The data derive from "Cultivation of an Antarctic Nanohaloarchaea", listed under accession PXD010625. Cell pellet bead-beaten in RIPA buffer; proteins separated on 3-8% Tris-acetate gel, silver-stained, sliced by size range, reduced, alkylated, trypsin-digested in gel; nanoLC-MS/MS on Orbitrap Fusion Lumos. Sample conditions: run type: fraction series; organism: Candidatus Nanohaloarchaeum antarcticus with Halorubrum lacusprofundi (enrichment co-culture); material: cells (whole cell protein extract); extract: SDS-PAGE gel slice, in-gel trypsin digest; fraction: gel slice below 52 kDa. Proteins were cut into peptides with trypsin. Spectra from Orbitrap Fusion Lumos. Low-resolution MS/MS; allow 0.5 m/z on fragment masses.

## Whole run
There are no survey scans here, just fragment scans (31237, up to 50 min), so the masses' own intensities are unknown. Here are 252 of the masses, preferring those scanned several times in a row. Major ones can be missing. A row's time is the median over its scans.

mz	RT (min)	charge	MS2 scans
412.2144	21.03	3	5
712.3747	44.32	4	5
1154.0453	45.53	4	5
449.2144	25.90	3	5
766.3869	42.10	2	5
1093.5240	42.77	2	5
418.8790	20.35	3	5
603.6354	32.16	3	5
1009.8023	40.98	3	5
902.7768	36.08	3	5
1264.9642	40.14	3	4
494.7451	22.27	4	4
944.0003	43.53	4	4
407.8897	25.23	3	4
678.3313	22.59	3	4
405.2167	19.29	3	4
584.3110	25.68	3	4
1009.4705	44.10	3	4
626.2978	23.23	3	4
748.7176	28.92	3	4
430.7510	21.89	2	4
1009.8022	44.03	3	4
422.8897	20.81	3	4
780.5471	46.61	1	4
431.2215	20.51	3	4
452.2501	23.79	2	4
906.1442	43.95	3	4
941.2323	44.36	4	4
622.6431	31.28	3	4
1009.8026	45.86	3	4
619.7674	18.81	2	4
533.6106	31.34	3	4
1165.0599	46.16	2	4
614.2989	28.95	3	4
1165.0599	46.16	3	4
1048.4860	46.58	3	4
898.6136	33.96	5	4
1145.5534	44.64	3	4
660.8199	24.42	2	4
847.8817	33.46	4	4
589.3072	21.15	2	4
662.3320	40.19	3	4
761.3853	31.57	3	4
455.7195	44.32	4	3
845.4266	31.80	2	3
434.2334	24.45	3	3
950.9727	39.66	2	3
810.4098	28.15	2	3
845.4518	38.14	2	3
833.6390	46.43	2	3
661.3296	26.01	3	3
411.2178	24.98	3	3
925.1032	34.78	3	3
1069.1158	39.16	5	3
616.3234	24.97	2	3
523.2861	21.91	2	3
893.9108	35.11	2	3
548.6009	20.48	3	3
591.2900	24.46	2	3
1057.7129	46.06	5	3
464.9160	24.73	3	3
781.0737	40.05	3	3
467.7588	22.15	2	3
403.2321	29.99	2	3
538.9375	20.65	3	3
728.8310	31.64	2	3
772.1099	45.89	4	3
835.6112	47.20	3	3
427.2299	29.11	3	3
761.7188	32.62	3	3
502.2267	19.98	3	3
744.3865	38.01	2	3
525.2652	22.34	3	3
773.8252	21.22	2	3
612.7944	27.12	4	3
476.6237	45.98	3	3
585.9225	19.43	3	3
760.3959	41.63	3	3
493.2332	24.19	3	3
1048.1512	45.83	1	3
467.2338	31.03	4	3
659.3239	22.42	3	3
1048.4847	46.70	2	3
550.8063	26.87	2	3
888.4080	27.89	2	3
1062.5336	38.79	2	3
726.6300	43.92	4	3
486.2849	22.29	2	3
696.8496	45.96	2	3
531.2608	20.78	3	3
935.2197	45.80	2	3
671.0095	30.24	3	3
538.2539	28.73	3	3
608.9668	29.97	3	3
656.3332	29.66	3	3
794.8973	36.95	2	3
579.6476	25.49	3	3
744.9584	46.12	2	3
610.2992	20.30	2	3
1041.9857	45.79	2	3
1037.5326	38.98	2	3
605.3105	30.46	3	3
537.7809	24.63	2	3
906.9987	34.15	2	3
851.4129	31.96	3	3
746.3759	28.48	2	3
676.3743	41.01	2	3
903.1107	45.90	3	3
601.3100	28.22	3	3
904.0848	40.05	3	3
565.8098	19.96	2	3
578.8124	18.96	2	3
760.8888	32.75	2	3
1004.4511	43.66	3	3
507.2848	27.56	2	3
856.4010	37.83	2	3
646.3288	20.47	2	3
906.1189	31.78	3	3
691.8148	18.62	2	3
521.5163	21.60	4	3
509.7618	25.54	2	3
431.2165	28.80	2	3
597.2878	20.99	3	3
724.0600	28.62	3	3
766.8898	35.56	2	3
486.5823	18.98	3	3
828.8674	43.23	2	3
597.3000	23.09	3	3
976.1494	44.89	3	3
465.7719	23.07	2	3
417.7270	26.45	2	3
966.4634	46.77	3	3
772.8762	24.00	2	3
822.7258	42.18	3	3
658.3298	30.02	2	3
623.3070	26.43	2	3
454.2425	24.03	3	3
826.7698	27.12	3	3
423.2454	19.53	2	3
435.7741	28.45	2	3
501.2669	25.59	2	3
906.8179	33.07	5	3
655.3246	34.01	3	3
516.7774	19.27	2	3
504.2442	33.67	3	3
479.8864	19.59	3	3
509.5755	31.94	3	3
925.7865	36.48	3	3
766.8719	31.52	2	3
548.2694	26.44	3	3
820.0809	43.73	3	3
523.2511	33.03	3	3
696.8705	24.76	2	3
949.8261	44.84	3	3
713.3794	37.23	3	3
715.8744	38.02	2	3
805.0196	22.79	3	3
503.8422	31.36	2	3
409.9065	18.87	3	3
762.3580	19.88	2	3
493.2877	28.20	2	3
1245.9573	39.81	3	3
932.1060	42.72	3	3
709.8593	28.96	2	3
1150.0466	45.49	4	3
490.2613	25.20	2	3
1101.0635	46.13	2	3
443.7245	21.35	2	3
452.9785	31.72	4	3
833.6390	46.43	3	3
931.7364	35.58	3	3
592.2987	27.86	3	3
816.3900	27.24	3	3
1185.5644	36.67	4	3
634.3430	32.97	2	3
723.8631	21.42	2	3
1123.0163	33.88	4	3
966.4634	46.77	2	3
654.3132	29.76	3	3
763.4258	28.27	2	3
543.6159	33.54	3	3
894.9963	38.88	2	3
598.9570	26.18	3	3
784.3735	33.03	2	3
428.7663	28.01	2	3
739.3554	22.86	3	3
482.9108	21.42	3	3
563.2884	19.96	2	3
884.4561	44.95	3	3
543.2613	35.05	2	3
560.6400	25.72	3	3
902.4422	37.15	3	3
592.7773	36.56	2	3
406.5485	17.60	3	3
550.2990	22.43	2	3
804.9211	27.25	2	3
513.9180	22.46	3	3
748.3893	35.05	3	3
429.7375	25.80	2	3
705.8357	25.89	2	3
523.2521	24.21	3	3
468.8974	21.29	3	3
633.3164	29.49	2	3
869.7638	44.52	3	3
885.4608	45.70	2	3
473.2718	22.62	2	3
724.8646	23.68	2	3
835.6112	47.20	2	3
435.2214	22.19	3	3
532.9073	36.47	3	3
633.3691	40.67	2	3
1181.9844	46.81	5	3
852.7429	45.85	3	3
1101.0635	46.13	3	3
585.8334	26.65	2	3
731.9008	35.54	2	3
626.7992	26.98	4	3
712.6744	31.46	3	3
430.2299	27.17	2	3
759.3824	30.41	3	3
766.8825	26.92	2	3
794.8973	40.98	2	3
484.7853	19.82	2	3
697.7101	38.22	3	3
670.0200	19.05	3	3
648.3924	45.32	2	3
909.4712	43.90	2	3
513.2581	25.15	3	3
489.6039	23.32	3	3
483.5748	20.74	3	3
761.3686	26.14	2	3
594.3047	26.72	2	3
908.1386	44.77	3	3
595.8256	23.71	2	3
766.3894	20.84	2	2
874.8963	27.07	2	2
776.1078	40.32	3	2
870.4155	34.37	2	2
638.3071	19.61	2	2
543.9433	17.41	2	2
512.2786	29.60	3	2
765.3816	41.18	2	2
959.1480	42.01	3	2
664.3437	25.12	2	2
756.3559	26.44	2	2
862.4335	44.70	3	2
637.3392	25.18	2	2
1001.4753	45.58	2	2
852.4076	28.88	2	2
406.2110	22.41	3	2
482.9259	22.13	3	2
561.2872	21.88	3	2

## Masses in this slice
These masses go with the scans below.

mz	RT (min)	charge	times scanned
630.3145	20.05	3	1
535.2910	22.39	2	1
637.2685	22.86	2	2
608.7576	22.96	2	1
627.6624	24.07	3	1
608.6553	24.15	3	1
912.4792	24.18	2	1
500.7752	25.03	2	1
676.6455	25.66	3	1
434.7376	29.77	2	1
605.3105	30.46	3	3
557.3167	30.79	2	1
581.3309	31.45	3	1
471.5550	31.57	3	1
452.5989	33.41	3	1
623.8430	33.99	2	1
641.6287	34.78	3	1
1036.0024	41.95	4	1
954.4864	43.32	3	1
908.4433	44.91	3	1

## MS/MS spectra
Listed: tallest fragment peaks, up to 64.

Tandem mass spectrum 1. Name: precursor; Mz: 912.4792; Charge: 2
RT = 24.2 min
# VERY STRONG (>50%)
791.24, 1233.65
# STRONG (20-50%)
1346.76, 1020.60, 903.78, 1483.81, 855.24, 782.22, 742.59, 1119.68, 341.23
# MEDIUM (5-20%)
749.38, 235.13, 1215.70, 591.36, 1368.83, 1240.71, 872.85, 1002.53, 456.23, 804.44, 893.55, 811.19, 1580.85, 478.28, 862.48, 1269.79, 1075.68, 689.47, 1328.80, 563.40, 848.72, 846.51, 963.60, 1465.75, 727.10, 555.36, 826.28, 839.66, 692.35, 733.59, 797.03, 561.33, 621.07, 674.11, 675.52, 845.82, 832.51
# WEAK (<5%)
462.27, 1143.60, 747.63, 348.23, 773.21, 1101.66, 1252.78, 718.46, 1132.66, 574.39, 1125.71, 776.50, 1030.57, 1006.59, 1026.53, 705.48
Top hit: DKPHINVGTIGHVDHGK - 99%
Peak assignments:
ion	m/z
y4	456.23
y5	555.36
y6	692.35
y7	749.38
y8	862.48
y9	963.60
y10	1020.60
y11	1119.68
y12	1233.65
y13	1346.76
y13++	674.11
y14	1483.81
y15	1580.85
y15++	791.24
y16++	855.24
b4	478.28
b5	591.36
b6	705.48
b7	804.44
b10	1075.68
b11	1132.66
b12	1269.79
b13	1368.83
b15++	811.19
y10-H2O	1002.53
y11-H2O	1101.66
y12-H2O	1215.70
y13-H2O	1328.80
y15-H2O++	782.22
b5-NH3	574.39
b12-NH3	1252.78
a5	563.40
a7	776.50
b3 or y3	341.23
y14++ or b14++	742.59
precursor-H2O++	903.78

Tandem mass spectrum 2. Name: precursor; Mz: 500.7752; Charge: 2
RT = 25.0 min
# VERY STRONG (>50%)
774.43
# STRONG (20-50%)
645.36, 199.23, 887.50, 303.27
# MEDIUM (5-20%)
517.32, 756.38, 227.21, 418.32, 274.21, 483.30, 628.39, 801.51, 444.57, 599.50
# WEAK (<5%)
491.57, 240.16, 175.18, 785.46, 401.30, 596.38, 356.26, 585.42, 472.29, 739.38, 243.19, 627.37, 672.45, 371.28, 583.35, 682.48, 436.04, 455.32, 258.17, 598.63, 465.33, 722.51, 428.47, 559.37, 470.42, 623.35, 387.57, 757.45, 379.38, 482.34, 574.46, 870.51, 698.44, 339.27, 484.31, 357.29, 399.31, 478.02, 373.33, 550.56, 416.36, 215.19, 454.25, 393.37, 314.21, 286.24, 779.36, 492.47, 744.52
Top hit: LLEQVDQR - 99%
Peak assignments:
ion	m/z
y1	175.18
y2	303.27
y3	418.32
y4	517.32
y5	645.36
y6	774.43
y7	887.50
b2	227.21
b3	356.26
b5	583.35
b6	698.44
y3-NH3	401.30
y5-H2O	627.37
y5-NH3	628.39
y6-H2O	756.38
y7-NH3	870.51
a2	199.23

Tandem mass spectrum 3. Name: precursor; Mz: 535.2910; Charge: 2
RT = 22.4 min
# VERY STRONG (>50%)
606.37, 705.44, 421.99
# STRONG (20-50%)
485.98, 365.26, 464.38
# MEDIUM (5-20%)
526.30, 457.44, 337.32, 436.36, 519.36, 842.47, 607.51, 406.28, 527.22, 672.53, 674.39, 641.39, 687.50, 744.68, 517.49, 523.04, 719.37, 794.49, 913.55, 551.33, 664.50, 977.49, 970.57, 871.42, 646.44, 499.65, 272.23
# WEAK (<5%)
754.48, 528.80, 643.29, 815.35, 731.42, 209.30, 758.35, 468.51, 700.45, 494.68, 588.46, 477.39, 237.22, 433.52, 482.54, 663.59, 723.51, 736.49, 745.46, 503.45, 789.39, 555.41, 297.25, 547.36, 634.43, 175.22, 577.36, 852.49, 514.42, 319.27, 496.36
Top hit: VGAHVSISGSR - 99%
Peak assignments:
ion	m/z
y1	175.22
y3	319.27
y4	406.28
y5	519.36
y6	606.37
y7	705.44
y8	842.47
y8++	421.99
y9	913.55
y9++	457.44
y10	970.57
y10++	485.98
b4	365.26
b5	464.38
b6	551.33
b7	664.50
y6-H2O	588.46
y7-H2O	687.50
b7-H2O	646.44
a4	337.32
a5	436.36
a8	723.51
precursor-H2O++	526.30
y6 13C	607.51

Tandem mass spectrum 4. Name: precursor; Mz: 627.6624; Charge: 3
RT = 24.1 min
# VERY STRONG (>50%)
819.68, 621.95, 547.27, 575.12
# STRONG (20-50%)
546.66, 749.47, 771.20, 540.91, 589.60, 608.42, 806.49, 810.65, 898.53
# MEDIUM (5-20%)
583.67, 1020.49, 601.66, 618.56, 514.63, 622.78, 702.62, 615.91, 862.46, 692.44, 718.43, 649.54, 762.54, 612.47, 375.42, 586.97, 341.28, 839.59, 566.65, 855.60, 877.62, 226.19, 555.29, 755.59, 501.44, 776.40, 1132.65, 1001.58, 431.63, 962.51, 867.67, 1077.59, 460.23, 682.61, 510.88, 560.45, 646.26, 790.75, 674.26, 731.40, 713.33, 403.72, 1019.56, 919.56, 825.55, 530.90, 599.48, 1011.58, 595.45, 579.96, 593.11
Top hit: no confident match

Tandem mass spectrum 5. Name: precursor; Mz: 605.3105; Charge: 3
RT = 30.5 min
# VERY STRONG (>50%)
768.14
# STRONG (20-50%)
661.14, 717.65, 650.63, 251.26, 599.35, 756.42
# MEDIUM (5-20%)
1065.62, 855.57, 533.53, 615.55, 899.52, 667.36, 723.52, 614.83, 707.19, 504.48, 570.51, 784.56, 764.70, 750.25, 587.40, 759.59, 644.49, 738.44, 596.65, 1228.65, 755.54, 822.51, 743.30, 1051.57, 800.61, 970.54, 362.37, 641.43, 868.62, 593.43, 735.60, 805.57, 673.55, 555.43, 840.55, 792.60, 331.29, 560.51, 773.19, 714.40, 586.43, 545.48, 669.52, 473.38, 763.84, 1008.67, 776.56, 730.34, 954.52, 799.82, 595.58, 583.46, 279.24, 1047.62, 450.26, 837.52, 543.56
Top hit: TNDALAYGGEVHLQVAR - 99%
Peak assignments:
ion	m/z
y4	473.38
y6	723.52
y6++	362.37
y7	822.51
y9	1008.67
y10	1065.62
y10++	533.53
y12++	650.63
y13++	707.19
y15++	799.82
b14++	735.60
y10-H2O	1047.62
y12-H2O++	641.43
y11++ or b12++	614.83
y11 or b12	1228.65
precursor-H2O+++	599.35

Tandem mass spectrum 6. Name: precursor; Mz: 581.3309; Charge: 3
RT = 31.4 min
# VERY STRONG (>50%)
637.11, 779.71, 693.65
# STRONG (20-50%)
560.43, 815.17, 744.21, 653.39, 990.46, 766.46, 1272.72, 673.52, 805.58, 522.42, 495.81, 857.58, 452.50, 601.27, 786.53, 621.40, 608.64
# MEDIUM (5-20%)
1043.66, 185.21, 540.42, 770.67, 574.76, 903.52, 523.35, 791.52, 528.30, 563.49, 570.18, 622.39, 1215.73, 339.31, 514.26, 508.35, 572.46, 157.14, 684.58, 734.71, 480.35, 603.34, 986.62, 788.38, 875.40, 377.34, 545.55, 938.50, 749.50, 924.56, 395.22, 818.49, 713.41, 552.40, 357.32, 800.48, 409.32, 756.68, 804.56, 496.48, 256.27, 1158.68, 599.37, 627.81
Top hit: IAATIGGDGEALIGTVRK - 99%
Peak assignments:
ion	m/z
y5	560.43
y6	673.52
y7	786.53
y8	857.58
y9	986.62
y10	1043.66
y10++	522.42
y11	1158.68
y12	1215.73
y12++	608.64
y13	1272.72
y13++	637.11
y14++	693.65
y15++	744.21
y15+++	496.48
y16++	779.71
y17++	815.17
b2	185.21
b3	256.27
b4	357.32
y12-H2O++	599.37
y13-H2O++	627.81
y14-H2O++	684.58
y16-H2O++	770.67
b4-H2O	339.31
b11-H2O	938.50
a2	157.14

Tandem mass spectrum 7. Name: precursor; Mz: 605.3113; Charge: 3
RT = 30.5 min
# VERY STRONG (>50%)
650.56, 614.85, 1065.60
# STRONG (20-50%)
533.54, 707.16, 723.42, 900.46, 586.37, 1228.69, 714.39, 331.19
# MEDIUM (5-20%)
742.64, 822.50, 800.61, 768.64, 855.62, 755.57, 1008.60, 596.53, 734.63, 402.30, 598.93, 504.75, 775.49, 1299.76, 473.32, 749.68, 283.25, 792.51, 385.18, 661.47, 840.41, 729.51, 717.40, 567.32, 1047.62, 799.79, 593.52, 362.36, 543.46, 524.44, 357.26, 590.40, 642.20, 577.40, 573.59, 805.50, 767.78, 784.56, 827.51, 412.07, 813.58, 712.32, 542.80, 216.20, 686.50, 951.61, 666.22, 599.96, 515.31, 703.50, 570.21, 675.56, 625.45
Same precursor as scan 5 and at about the same time. Recurring here: that scan's y6, y6++, y7, y9, y10, y10++, y12++ and y13++.
Top hit: TNDALAYGGEVHLQVAR - 99%
Peak assignments:
ion	m/z
y4	473.32
y6	723.42
y6++	362.36
y7	822.50
y8	951.61
y9	1008.60
y9++	504.75
y10	1065.60
y10++	533.54
y12	1299.76
y12++	650.56
y13++	707.16
y14++	742.64
b2	216.20
b3	331.19
b4	402.30
b5	515.31
y7-NH3	805.50
y10-H2O	1047.62
y10-H2O++	524.44
b4-NH3	385.18
y5 or b6	586.37
y11++ or b12++	614.85
y11 or b12	1228.69

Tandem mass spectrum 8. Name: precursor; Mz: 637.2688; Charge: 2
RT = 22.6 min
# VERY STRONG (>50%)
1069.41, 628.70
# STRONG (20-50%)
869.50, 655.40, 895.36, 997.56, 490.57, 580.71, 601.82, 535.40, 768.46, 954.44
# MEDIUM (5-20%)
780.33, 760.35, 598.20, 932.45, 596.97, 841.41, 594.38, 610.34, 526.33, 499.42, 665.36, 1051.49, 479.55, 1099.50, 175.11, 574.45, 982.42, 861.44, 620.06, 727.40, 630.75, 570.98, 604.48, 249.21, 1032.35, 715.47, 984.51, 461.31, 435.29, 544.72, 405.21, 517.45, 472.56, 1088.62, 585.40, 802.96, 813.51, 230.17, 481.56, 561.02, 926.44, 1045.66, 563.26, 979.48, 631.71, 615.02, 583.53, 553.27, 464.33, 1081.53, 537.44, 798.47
Top hit: SSDDAGH(+57.02)NIDVS - 70%
Peak assignments:
ion	m/z
y7	798.47
y8	869.50
y8++	435.29
y9	984.51
y10	1099.50
b2	175.11
b4	405.21
b7	727.40
b8	841.41
b9	954.44
b10	1069.41
y7-H2O	780.33
y10-H2O	1081.53
b10-H2O	1051.49
a8	813.51
a9	926.44
precursor-H2O++	628.70

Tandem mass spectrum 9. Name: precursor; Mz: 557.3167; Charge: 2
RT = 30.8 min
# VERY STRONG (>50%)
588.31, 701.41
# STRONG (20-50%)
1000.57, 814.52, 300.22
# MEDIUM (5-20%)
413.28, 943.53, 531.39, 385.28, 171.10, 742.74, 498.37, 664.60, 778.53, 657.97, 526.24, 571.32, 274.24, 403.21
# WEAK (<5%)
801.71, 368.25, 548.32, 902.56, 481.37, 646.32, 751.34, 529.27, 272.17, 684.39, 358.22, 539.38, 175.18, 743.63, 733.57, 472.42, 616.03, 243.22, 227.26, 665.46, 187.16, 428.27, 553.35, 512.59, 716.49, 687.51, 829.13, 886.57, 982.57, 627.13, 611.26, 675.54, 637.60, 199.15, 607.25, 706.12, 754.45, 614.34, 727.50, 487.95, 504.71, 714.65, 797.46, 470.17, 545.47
Top hit: LGELLGQEVR - 99%
Peak assignments:
ion	m/z
y1	175.18
y2	274.24
y3	403.21
y4	531.39
y5	588.31
y6	701.41
y7	814.52
y8	943.53
y9	1000.57
b2	171.10
b3	300.22
b4	413.28
y5-NH3	571.32
y6-NH3	684.39
y7-NH3	797.46
y9-H2O	982.57
a3	272.17
a5	498.37
a4 or y3-H2O	385.28

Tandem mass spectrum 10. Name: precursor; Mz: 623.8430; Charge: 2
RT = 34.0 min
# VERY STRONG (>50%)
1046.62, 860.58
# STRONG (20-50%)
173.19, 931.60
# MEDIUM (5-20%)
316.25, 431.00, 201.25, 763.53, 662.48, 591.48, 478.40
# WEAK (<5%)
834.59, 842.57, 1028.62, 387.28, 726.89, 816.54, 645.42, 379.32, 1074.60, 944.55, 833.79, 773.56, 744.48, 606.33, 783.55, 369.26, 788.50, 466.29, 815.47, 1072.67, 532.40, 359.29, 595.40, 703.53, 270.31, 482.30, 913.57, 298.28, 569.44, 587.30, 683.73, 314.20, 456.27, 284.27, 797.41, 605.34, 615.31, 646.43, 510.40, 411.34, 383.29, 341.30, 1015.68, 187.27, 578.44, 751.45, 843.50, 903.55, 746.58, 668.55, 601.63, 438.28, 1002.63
Top hit: TVDAPTAIVFGR - 99%
Peak assignments:
ion	m/z
y3	379.32
y4	478.40
y5	591.48
y6	662.48
y7	763.53
y8	860.58
y8++	431.00
y9	931.60
y10	1046.62
b2	201.25
b3	316.25
b4	387.28
b11	1072.67
y6-NH3	645.42
y8-H2O	842.57
y10-H2O	1028.62
b4-H2O	369.26
b5-H2O	466.29
a2	173.19
y6-NH3 13C	646.43
y8-H2O 13C	843.50

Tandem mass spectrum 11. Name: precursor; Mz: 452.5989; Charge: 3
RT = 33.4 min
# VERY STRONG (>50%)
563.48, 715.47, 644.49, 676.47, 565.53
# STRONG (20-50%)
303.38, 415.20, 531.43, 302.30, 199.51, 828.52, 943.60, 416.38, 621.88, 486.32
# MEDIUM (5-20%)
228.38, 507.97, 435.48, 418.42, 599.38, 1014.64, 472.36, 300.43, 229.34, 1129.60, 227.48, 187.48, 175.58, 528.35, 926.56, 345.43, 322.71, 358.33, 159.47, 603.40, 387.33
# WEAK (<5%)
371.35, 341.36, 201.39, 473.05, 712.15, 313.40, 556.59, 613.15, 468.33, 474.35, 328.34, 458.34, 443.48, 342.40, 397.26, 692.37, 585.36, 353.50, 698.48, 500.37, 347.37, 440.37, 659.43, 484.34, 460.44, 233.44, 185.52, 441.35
Top hit: LLDADLAIIDKR - 90%
Peak assignments:
ion	m/z
y2	303.38
y3	418.42
y4	531.43
y5	644.49
y5++	322.71
y6	715.47
y6++	358.33
y7	828.52
y8	943.60
y8++	472.36
y9	1014.64
y9++	507.97
y10	1129.60
y10++	565.53
y11++	621.88
b5	528.35
y6-NH3	698.48
y8-NH3	926.56
y7++ or y11+++	415.20

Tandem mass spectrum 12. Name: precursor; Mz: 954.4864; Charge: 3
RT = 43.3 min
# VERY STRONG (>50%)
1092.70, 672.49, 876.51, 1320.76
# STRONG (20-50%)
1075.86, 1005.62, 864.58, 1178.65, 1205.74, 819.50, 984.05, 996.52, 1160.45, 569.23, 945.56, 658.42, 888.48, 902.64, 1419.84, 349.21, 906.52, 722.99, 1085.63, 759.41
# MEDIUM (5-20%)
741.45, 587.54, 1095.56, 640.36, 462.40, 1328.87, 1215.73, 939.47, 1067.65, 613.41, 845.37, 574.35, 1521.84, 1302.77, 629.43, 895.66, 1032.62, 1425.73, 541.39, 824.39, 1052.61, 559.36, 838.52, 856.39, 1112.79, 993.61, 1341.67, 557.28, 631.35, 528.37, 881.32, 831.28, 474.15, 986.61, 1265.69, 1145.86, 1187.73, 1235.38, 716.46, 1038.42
Top hit: TGVDTIATFSGQYTVDLSEGFPLLTTK - 99%
Peak assignments:
ion	m/z
y3	349.21
y4	462.40
y6	672.49
y7	819.50
y8	876.51
y9	1005.62
y10	1092.70
y11	1205.74
y12	1320.76
y13	1419.84
b7	658.42
b8	759.41
b12	1178.65
b13	1341.67
b21++	1095.56
y11-H2O	1187.73
b7-H2O	640.36
b8-H2O	741.45
b9-H2O	888.48
b11-H2O	1032.62
a6	559.36
b9 or y16++	906.52
b10 or b19++	993.61
y24++ or y12-H2O	1302.77

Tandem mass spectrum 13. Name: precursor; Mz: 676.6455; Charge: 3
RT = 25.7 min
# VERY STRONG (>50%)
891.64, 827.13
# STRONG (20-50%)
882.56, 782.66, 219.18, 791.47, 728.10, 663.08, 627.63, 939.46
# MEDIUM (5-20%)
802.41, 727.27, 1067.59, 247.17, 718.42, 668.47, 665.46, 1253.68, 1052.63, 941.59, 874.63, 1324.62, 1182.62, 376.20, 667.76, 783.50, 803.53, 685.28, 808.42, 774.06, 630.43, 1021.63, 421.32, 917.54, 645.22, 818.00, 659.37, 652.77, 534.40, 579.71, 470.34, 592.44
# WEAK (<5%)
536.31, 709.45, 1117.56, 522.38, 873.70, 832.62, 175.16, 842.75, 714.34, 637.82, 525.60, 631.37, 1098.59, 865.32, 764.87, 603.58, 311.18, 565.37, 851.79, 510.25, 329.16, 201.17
Top hit: FVEAQEAADQHHEDFVR - 99%
Peak assignments:
ion	m/z
y1	175.16
y3	421.32
y4	536.31
y5	665.46
y6	802.41
y7	939.46
y7++	470.34
y8	1067.59
y8++	534.40
y9	1182.62
y10	1253.68
y11	1324.62
y11++	663.08
y12++	727.27
y13++	791.47
y14++	827.13
y15++	891.64
b2	247.17
b3	376.20
y12-H2O++	718.42
y13-H2O++	782.66
y15-H2O++	882.56
a2	219.18
y10++ or y16+++	627.63
y6 13C	803.53

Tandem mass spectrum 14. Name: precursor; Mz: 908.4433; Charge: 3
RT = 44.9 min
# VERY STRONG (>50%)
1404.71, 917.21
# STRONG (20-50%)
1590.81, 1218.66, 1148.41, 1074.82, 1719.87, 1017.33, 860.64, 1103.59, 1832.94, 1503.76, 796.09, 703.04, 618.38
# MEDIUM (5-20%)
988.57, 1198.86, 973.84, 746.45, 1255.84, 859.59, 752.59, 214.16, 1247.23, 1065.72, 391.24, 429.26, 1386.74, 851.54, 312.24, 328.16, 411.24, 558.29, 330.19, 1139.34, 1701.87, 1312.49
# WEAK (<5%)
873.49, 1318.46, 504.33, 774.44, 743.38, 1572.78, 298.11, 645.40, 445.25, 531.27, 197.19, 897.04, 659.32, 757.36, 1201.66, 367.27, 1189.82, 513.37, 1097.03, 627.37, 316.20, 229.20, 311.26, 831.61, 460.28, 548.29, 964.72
Top hit: VNNTFDSILESVWDDELKNISER - 99%
Peak assignments:
ion	m/z
y3	391.24
y4	504.33
y5	618.38
y6	746.45
y7	859.59
y8	988.57
y9	1103.59
y10	1218.66
y11	1404.71
y11++	703.04
y12	1503.76
y12++	752.59
y13	1590.81
y13++	796.09
y13+++	531.27
y14	1719.87
y14++	860.64
y15	1832.94
y15++	917.21
y16++	973.84
y17++	1017.33
y18++	1074.82
y19++	1148.41
y20++	1198.86
y21++	1255.84
b2	214.16
b3	328.16
b4	429.26
y11-H2O	1386.74
y12-H2O++	743.38
y13-H2O	1572.78
y14-H2O	1701.87
y14-H2O++	851.54
y16-H2O++	964.72
y18-H2O++	1065.72
b2-NH3	197.19
b3-NH3	311.26
b4-H2O	411.24
b5-H2O	558.29
b8-H2O	873.49
a5	548.29

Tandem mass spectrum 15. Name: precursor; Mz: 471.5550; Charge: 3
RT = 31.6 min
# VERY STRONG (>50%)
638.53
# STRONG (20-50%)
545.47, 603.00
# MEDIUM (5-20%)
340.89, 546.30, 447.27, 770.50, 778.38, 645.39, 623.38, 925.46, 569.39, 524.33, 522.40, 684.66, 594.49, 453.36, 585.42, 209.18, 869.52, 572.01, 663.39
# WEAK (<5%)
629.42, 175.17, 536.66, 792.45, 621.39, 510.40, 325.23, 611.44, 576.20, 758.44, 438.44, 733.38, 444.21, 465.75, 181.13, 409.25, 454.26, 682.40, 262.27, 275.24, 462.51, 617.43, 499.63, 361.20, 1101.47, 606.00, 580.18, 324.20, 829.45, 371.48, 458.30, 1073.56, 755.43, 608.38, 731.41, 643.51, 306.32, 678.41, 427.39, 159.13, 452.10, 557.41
Top hit: HADFFDRYWR - 95%
Peak assignments:
ion	m/z
y1	175.17
y2	361.20
y3	524.33
y4++	340.89
y7++	545.47
y8++	603.00
y9++	638.53
b2	209.18
b3	324.20
b6	733.38
y4-NH3	663.39
y5-NH3	778.38
imm. W	159.13

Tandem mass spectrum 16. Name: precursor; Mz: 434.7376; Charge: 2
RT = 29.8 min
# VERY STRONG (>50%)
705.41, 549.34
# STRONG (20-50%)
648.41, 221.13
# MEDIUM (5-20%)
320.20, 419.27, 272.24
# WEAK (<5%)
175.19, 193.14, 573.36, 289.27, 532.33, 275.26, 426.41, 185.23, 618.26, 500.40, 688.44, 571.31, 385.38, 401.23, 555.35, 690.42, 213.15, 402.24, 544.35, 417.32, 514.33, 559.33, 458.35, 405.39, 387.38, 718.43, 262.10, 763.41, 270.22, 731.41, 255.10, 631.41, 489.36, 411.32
Top hit: YGVIFNR - 99%
Peak assignments:
ion	m/z
y1	175.19
y2	289.27
y4	549.34
y4++	275.26
y5	648.41
y6	705.41
b2	221.13
b3	320.20
y2-NH3	272.24
y3-NH3	419.27
y4-NH3	532.33
y6-NH3	688.44
a2	193.14

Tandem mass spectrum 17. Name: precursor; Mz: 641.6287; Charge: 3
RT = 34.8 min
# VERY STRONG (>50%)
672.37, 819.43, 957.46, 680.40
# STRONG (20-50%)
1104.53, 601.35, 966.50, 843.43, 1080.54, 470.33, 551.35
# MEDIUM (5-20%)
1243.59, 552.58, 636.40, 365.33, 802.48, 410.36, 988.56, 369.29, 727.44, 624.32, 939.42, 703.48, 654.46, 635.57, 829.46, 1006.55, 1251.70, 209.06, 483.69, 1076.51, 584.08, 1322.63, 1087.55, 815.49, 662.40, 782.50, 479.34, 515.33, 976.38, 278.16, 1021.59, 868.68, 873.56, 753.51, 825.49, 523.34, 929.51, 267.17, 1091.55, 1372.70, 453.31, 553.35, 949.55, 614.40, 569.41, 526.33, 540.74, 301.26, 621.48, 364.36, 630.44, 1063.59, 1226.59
Top hit: HAGVWEYNFFAMTHGR - 99%
Peak assignments:
ion	m/z
y3	369.29
y4	470.33
y5	601.35
y5++	301.26
y6	672.37
y7	819.43
y7++	410.36
y8	966.50
y8++	483.69
y9	1080.54
y9++	540.74
y10	1243.59
y11	1372.70
y13++	829.46
b2	209.06
b4	365.33
b5	551.35
b6	680.40
b7	843.43
b8	957.46
b8++	479.34
b9	1104.53
b10	1251.70
b11	1322.63
b12++	727.44
y4-NH3	453.31
y7-NH3	802.48
y8-NH3	949.55
y9-NH3	1063.59
y10-NH3	1226.59
b7-H2O	825.49
b8-H2O	939.42
b9-NH3	1087.55
a5	523.34
a7	815.49

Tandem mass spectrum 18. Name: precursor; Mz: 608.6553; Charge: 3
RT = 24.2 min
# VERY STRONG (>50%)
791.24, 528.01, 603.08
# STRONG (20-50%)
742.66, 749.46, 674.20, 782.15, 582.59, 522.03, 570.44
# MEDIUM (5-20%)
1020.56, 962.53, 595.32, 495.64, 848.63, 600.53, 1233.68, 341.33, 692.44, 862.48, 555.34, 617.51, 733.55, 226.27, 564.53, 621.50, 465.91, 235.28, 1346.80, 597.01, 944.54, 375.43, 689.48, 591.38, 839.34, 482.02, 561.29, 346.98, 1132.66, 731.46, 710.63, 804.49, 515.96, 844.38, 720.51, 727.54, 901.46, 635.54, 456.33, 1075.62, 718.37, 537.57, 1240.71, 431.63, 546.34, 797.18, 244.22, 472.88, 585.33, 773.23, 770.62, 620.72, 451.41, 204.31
Same neutral mass as scan 1, at another charge and at about the same time. The peaks in common include scan 1's y6, y7, y8, y10, y12, y13, y13++ and y15++.
Top hit: DKPHINVGTIGHVDHGK - 99%
Peak assignments:
ion	m/z
y2	204.31
y4	456.33
y5	555.34
y6	692.44
y7	749.46
y7++	375.43
y8	862.48
y10	1020.56
y12	1233.68
y12++	617.51
y13	1346.80
y13++	674.20
y15++	791.24
y15+++	528.01
y16+++	570.44
b2	244.22
b5	591.38
b7	804.49
b9	962.53
b9++	482.02
b10	1075.62
b11	1132.66
b12++	635.54
b16++	839.34
y7-H2O	731.46
y15-H2O++	782.15
b9-H2O	944.54
b9-H2O++	472.88
y14+++ or b14+++	495.64
b14-H2O++ or y14-H2O++	733.55
y14++ or b14++	742.66
precursor-H2O+++	603.08

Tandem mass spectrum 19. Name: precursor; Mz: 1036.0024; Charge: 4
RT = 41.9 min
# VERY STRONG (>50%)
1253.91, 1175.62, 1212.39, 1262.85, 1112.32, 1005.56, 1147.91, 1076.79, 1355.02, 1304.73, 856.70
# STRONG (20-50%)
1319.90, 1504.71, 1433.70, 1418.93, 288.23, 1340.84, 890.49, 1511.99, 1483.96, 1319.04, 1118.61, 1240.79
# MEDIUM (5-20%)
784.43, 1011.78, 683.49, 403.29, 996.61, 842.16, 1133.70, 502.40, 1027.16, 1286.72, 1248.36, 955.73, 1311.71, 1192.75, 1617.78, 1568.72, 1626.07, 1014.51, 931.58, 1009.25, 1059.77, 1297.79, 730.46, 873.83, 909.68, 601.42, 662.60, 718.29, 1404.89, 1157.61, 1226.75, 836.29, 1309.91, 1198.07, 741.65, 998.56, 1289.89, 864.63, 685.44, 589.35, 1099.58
Top hit: REGGDVAVFTYGAMTRPTLEAAETLAEEGIDC(+57.02)EVVDLR - 99%
Peak assignments:
ion	m/z
y2	288.23
y3	403.29
y4	502.40
y5	601.42
y6	730.46
y7	890.49
y8	1005.56
y9	1118.61
y10	1175.62
y11	1304.73
y12	1433.70
y13	1504.71
y14	1617.78
b7	685.44
b8	784.43
b9	931.58
b13++	662.60
b16++	856.70
b18++	955.73
b20++	1076.79
b20+++	718.29
b21++	1112.32
b22++	1147.91
b23++	1212.39
b24++	1262.85
b24+++	842.16
b26++	1355.02
b28++	1483.96
b30++	1568.72
y10-H2O	1157.61
b10-H2O	1014.51
b24-H2O++	1253.91

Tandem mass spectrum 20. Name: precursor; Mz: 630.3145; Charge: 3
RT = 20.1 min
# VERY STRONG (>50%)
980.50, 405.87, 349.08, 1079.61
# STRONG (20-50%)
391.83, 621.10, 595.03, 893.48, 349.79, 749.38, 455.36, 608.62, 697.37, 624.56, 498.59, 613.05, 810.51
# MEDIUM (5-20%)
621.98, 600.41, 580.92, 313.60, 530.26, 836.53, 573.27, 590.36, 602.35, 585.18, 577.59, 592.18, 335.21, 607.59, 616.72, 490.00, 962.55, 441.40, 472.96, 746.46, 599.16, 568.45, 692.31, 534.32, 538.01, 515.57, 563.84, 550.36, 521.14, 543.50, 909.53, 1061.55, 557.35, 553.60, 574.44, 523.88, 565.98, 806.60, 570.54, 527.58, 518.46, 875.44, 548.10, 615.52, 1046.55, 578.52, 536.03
Top hit: RM(+15.99)GHAGAIVSGSGTGTAQSK - 99%
Peak assignments:
ion	m/z
y5	534.32
y7	692.31
y8	749.38
y9	836.53
y10	893.48
y11	980.50
y12	1079.61
b7	697.37
b7++	349.08
b8	810.51
b8++	405.87
b9	909.53
b9++	455.36
b11++	527.58
y10-H2O	875.44
b11-H2O++	518.46
b13-H2O++	590.36
precursor-H2O+++	624.56

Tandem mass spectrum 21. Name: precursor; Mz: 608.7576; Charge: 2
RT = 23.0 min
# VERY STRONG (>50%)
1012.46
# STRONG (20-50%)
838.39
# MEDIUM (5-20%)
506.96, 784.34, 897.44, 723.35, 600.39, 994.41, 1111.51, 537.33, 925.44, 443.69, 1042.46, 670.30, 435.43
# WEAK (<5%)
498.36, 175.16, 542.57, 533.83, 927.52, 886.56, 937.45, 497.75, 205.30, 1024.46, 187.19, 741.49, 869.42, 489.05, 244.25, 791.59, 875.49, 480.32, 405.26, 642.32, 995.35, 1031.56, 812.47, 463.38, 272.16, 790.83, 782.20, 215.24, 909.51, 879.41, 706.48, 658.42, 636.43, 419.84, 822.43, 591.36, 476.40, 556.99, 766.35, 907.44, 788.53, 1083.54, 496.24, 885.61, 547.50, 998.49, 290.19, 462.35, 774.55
Top hit: SSDDAGHNIDVS - 99%
Peak assignments:
ion	m/z
y2	205.30
y7	741.49
y8	812.47
y9	927.52
y10	1042.46
b2	175.16
b3	290.19
b4	405.26
b7	670.30
b8	784.34
b9	897.44
b10	1012.46
b10++	506.96
y2-H2O	187.19
y7-H2O	723.35
y9-H2O	909.51
y10-H2O	1024.46
b3-H2O	272.16
b8-H2O	766.35
b9-H2O	879.41
b10-H2O	994.41
a7	642.32
a9	869.42

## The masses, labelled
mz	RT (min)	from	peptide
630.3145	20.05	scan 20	RM(+15.99)GHAGAIVSGSGTGTAQSK
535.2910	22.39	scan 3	VGAHVSISGSR
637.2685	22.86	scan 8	SSDDAGH(+57.02)NIDVS (uncertain)
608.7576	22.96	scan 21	SSDDAGHNIDVS
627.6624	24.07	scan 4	unlabelled
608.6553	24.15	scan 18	DKPHINVGTIGHVDHGK
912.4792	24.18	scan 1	DKPHINVGTIGHVDHGK
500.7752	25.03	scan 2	LLEQVDQR
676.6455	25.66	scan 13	FVEAQEAADQHHEDFVR
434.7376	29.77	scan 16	YGVIFNR
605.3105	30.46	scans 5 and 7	TNDALAYGGEVHLQVAR
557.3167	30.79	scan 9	LGELLGQEVR
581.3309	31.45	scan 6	IAATIGGDGEALIGTVRK
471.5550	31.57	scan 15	HADFFDRYWR
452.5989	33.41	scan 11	LLDADLAIIDKR
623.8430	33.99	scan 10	TVDAPTAIVFGR
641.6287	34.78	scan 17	HAGVWEYNFFAMTHGR
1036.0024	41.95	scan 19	REGGDVAVFTYGAMTRPTLEAAETLAEEGIDC(+57.02)EVVDLR
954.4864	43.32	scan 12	TGVDTIATFSGQYTVDLSEGFPLLTTK
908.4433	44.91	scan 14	VNNTFDSILESVWDDELKNISER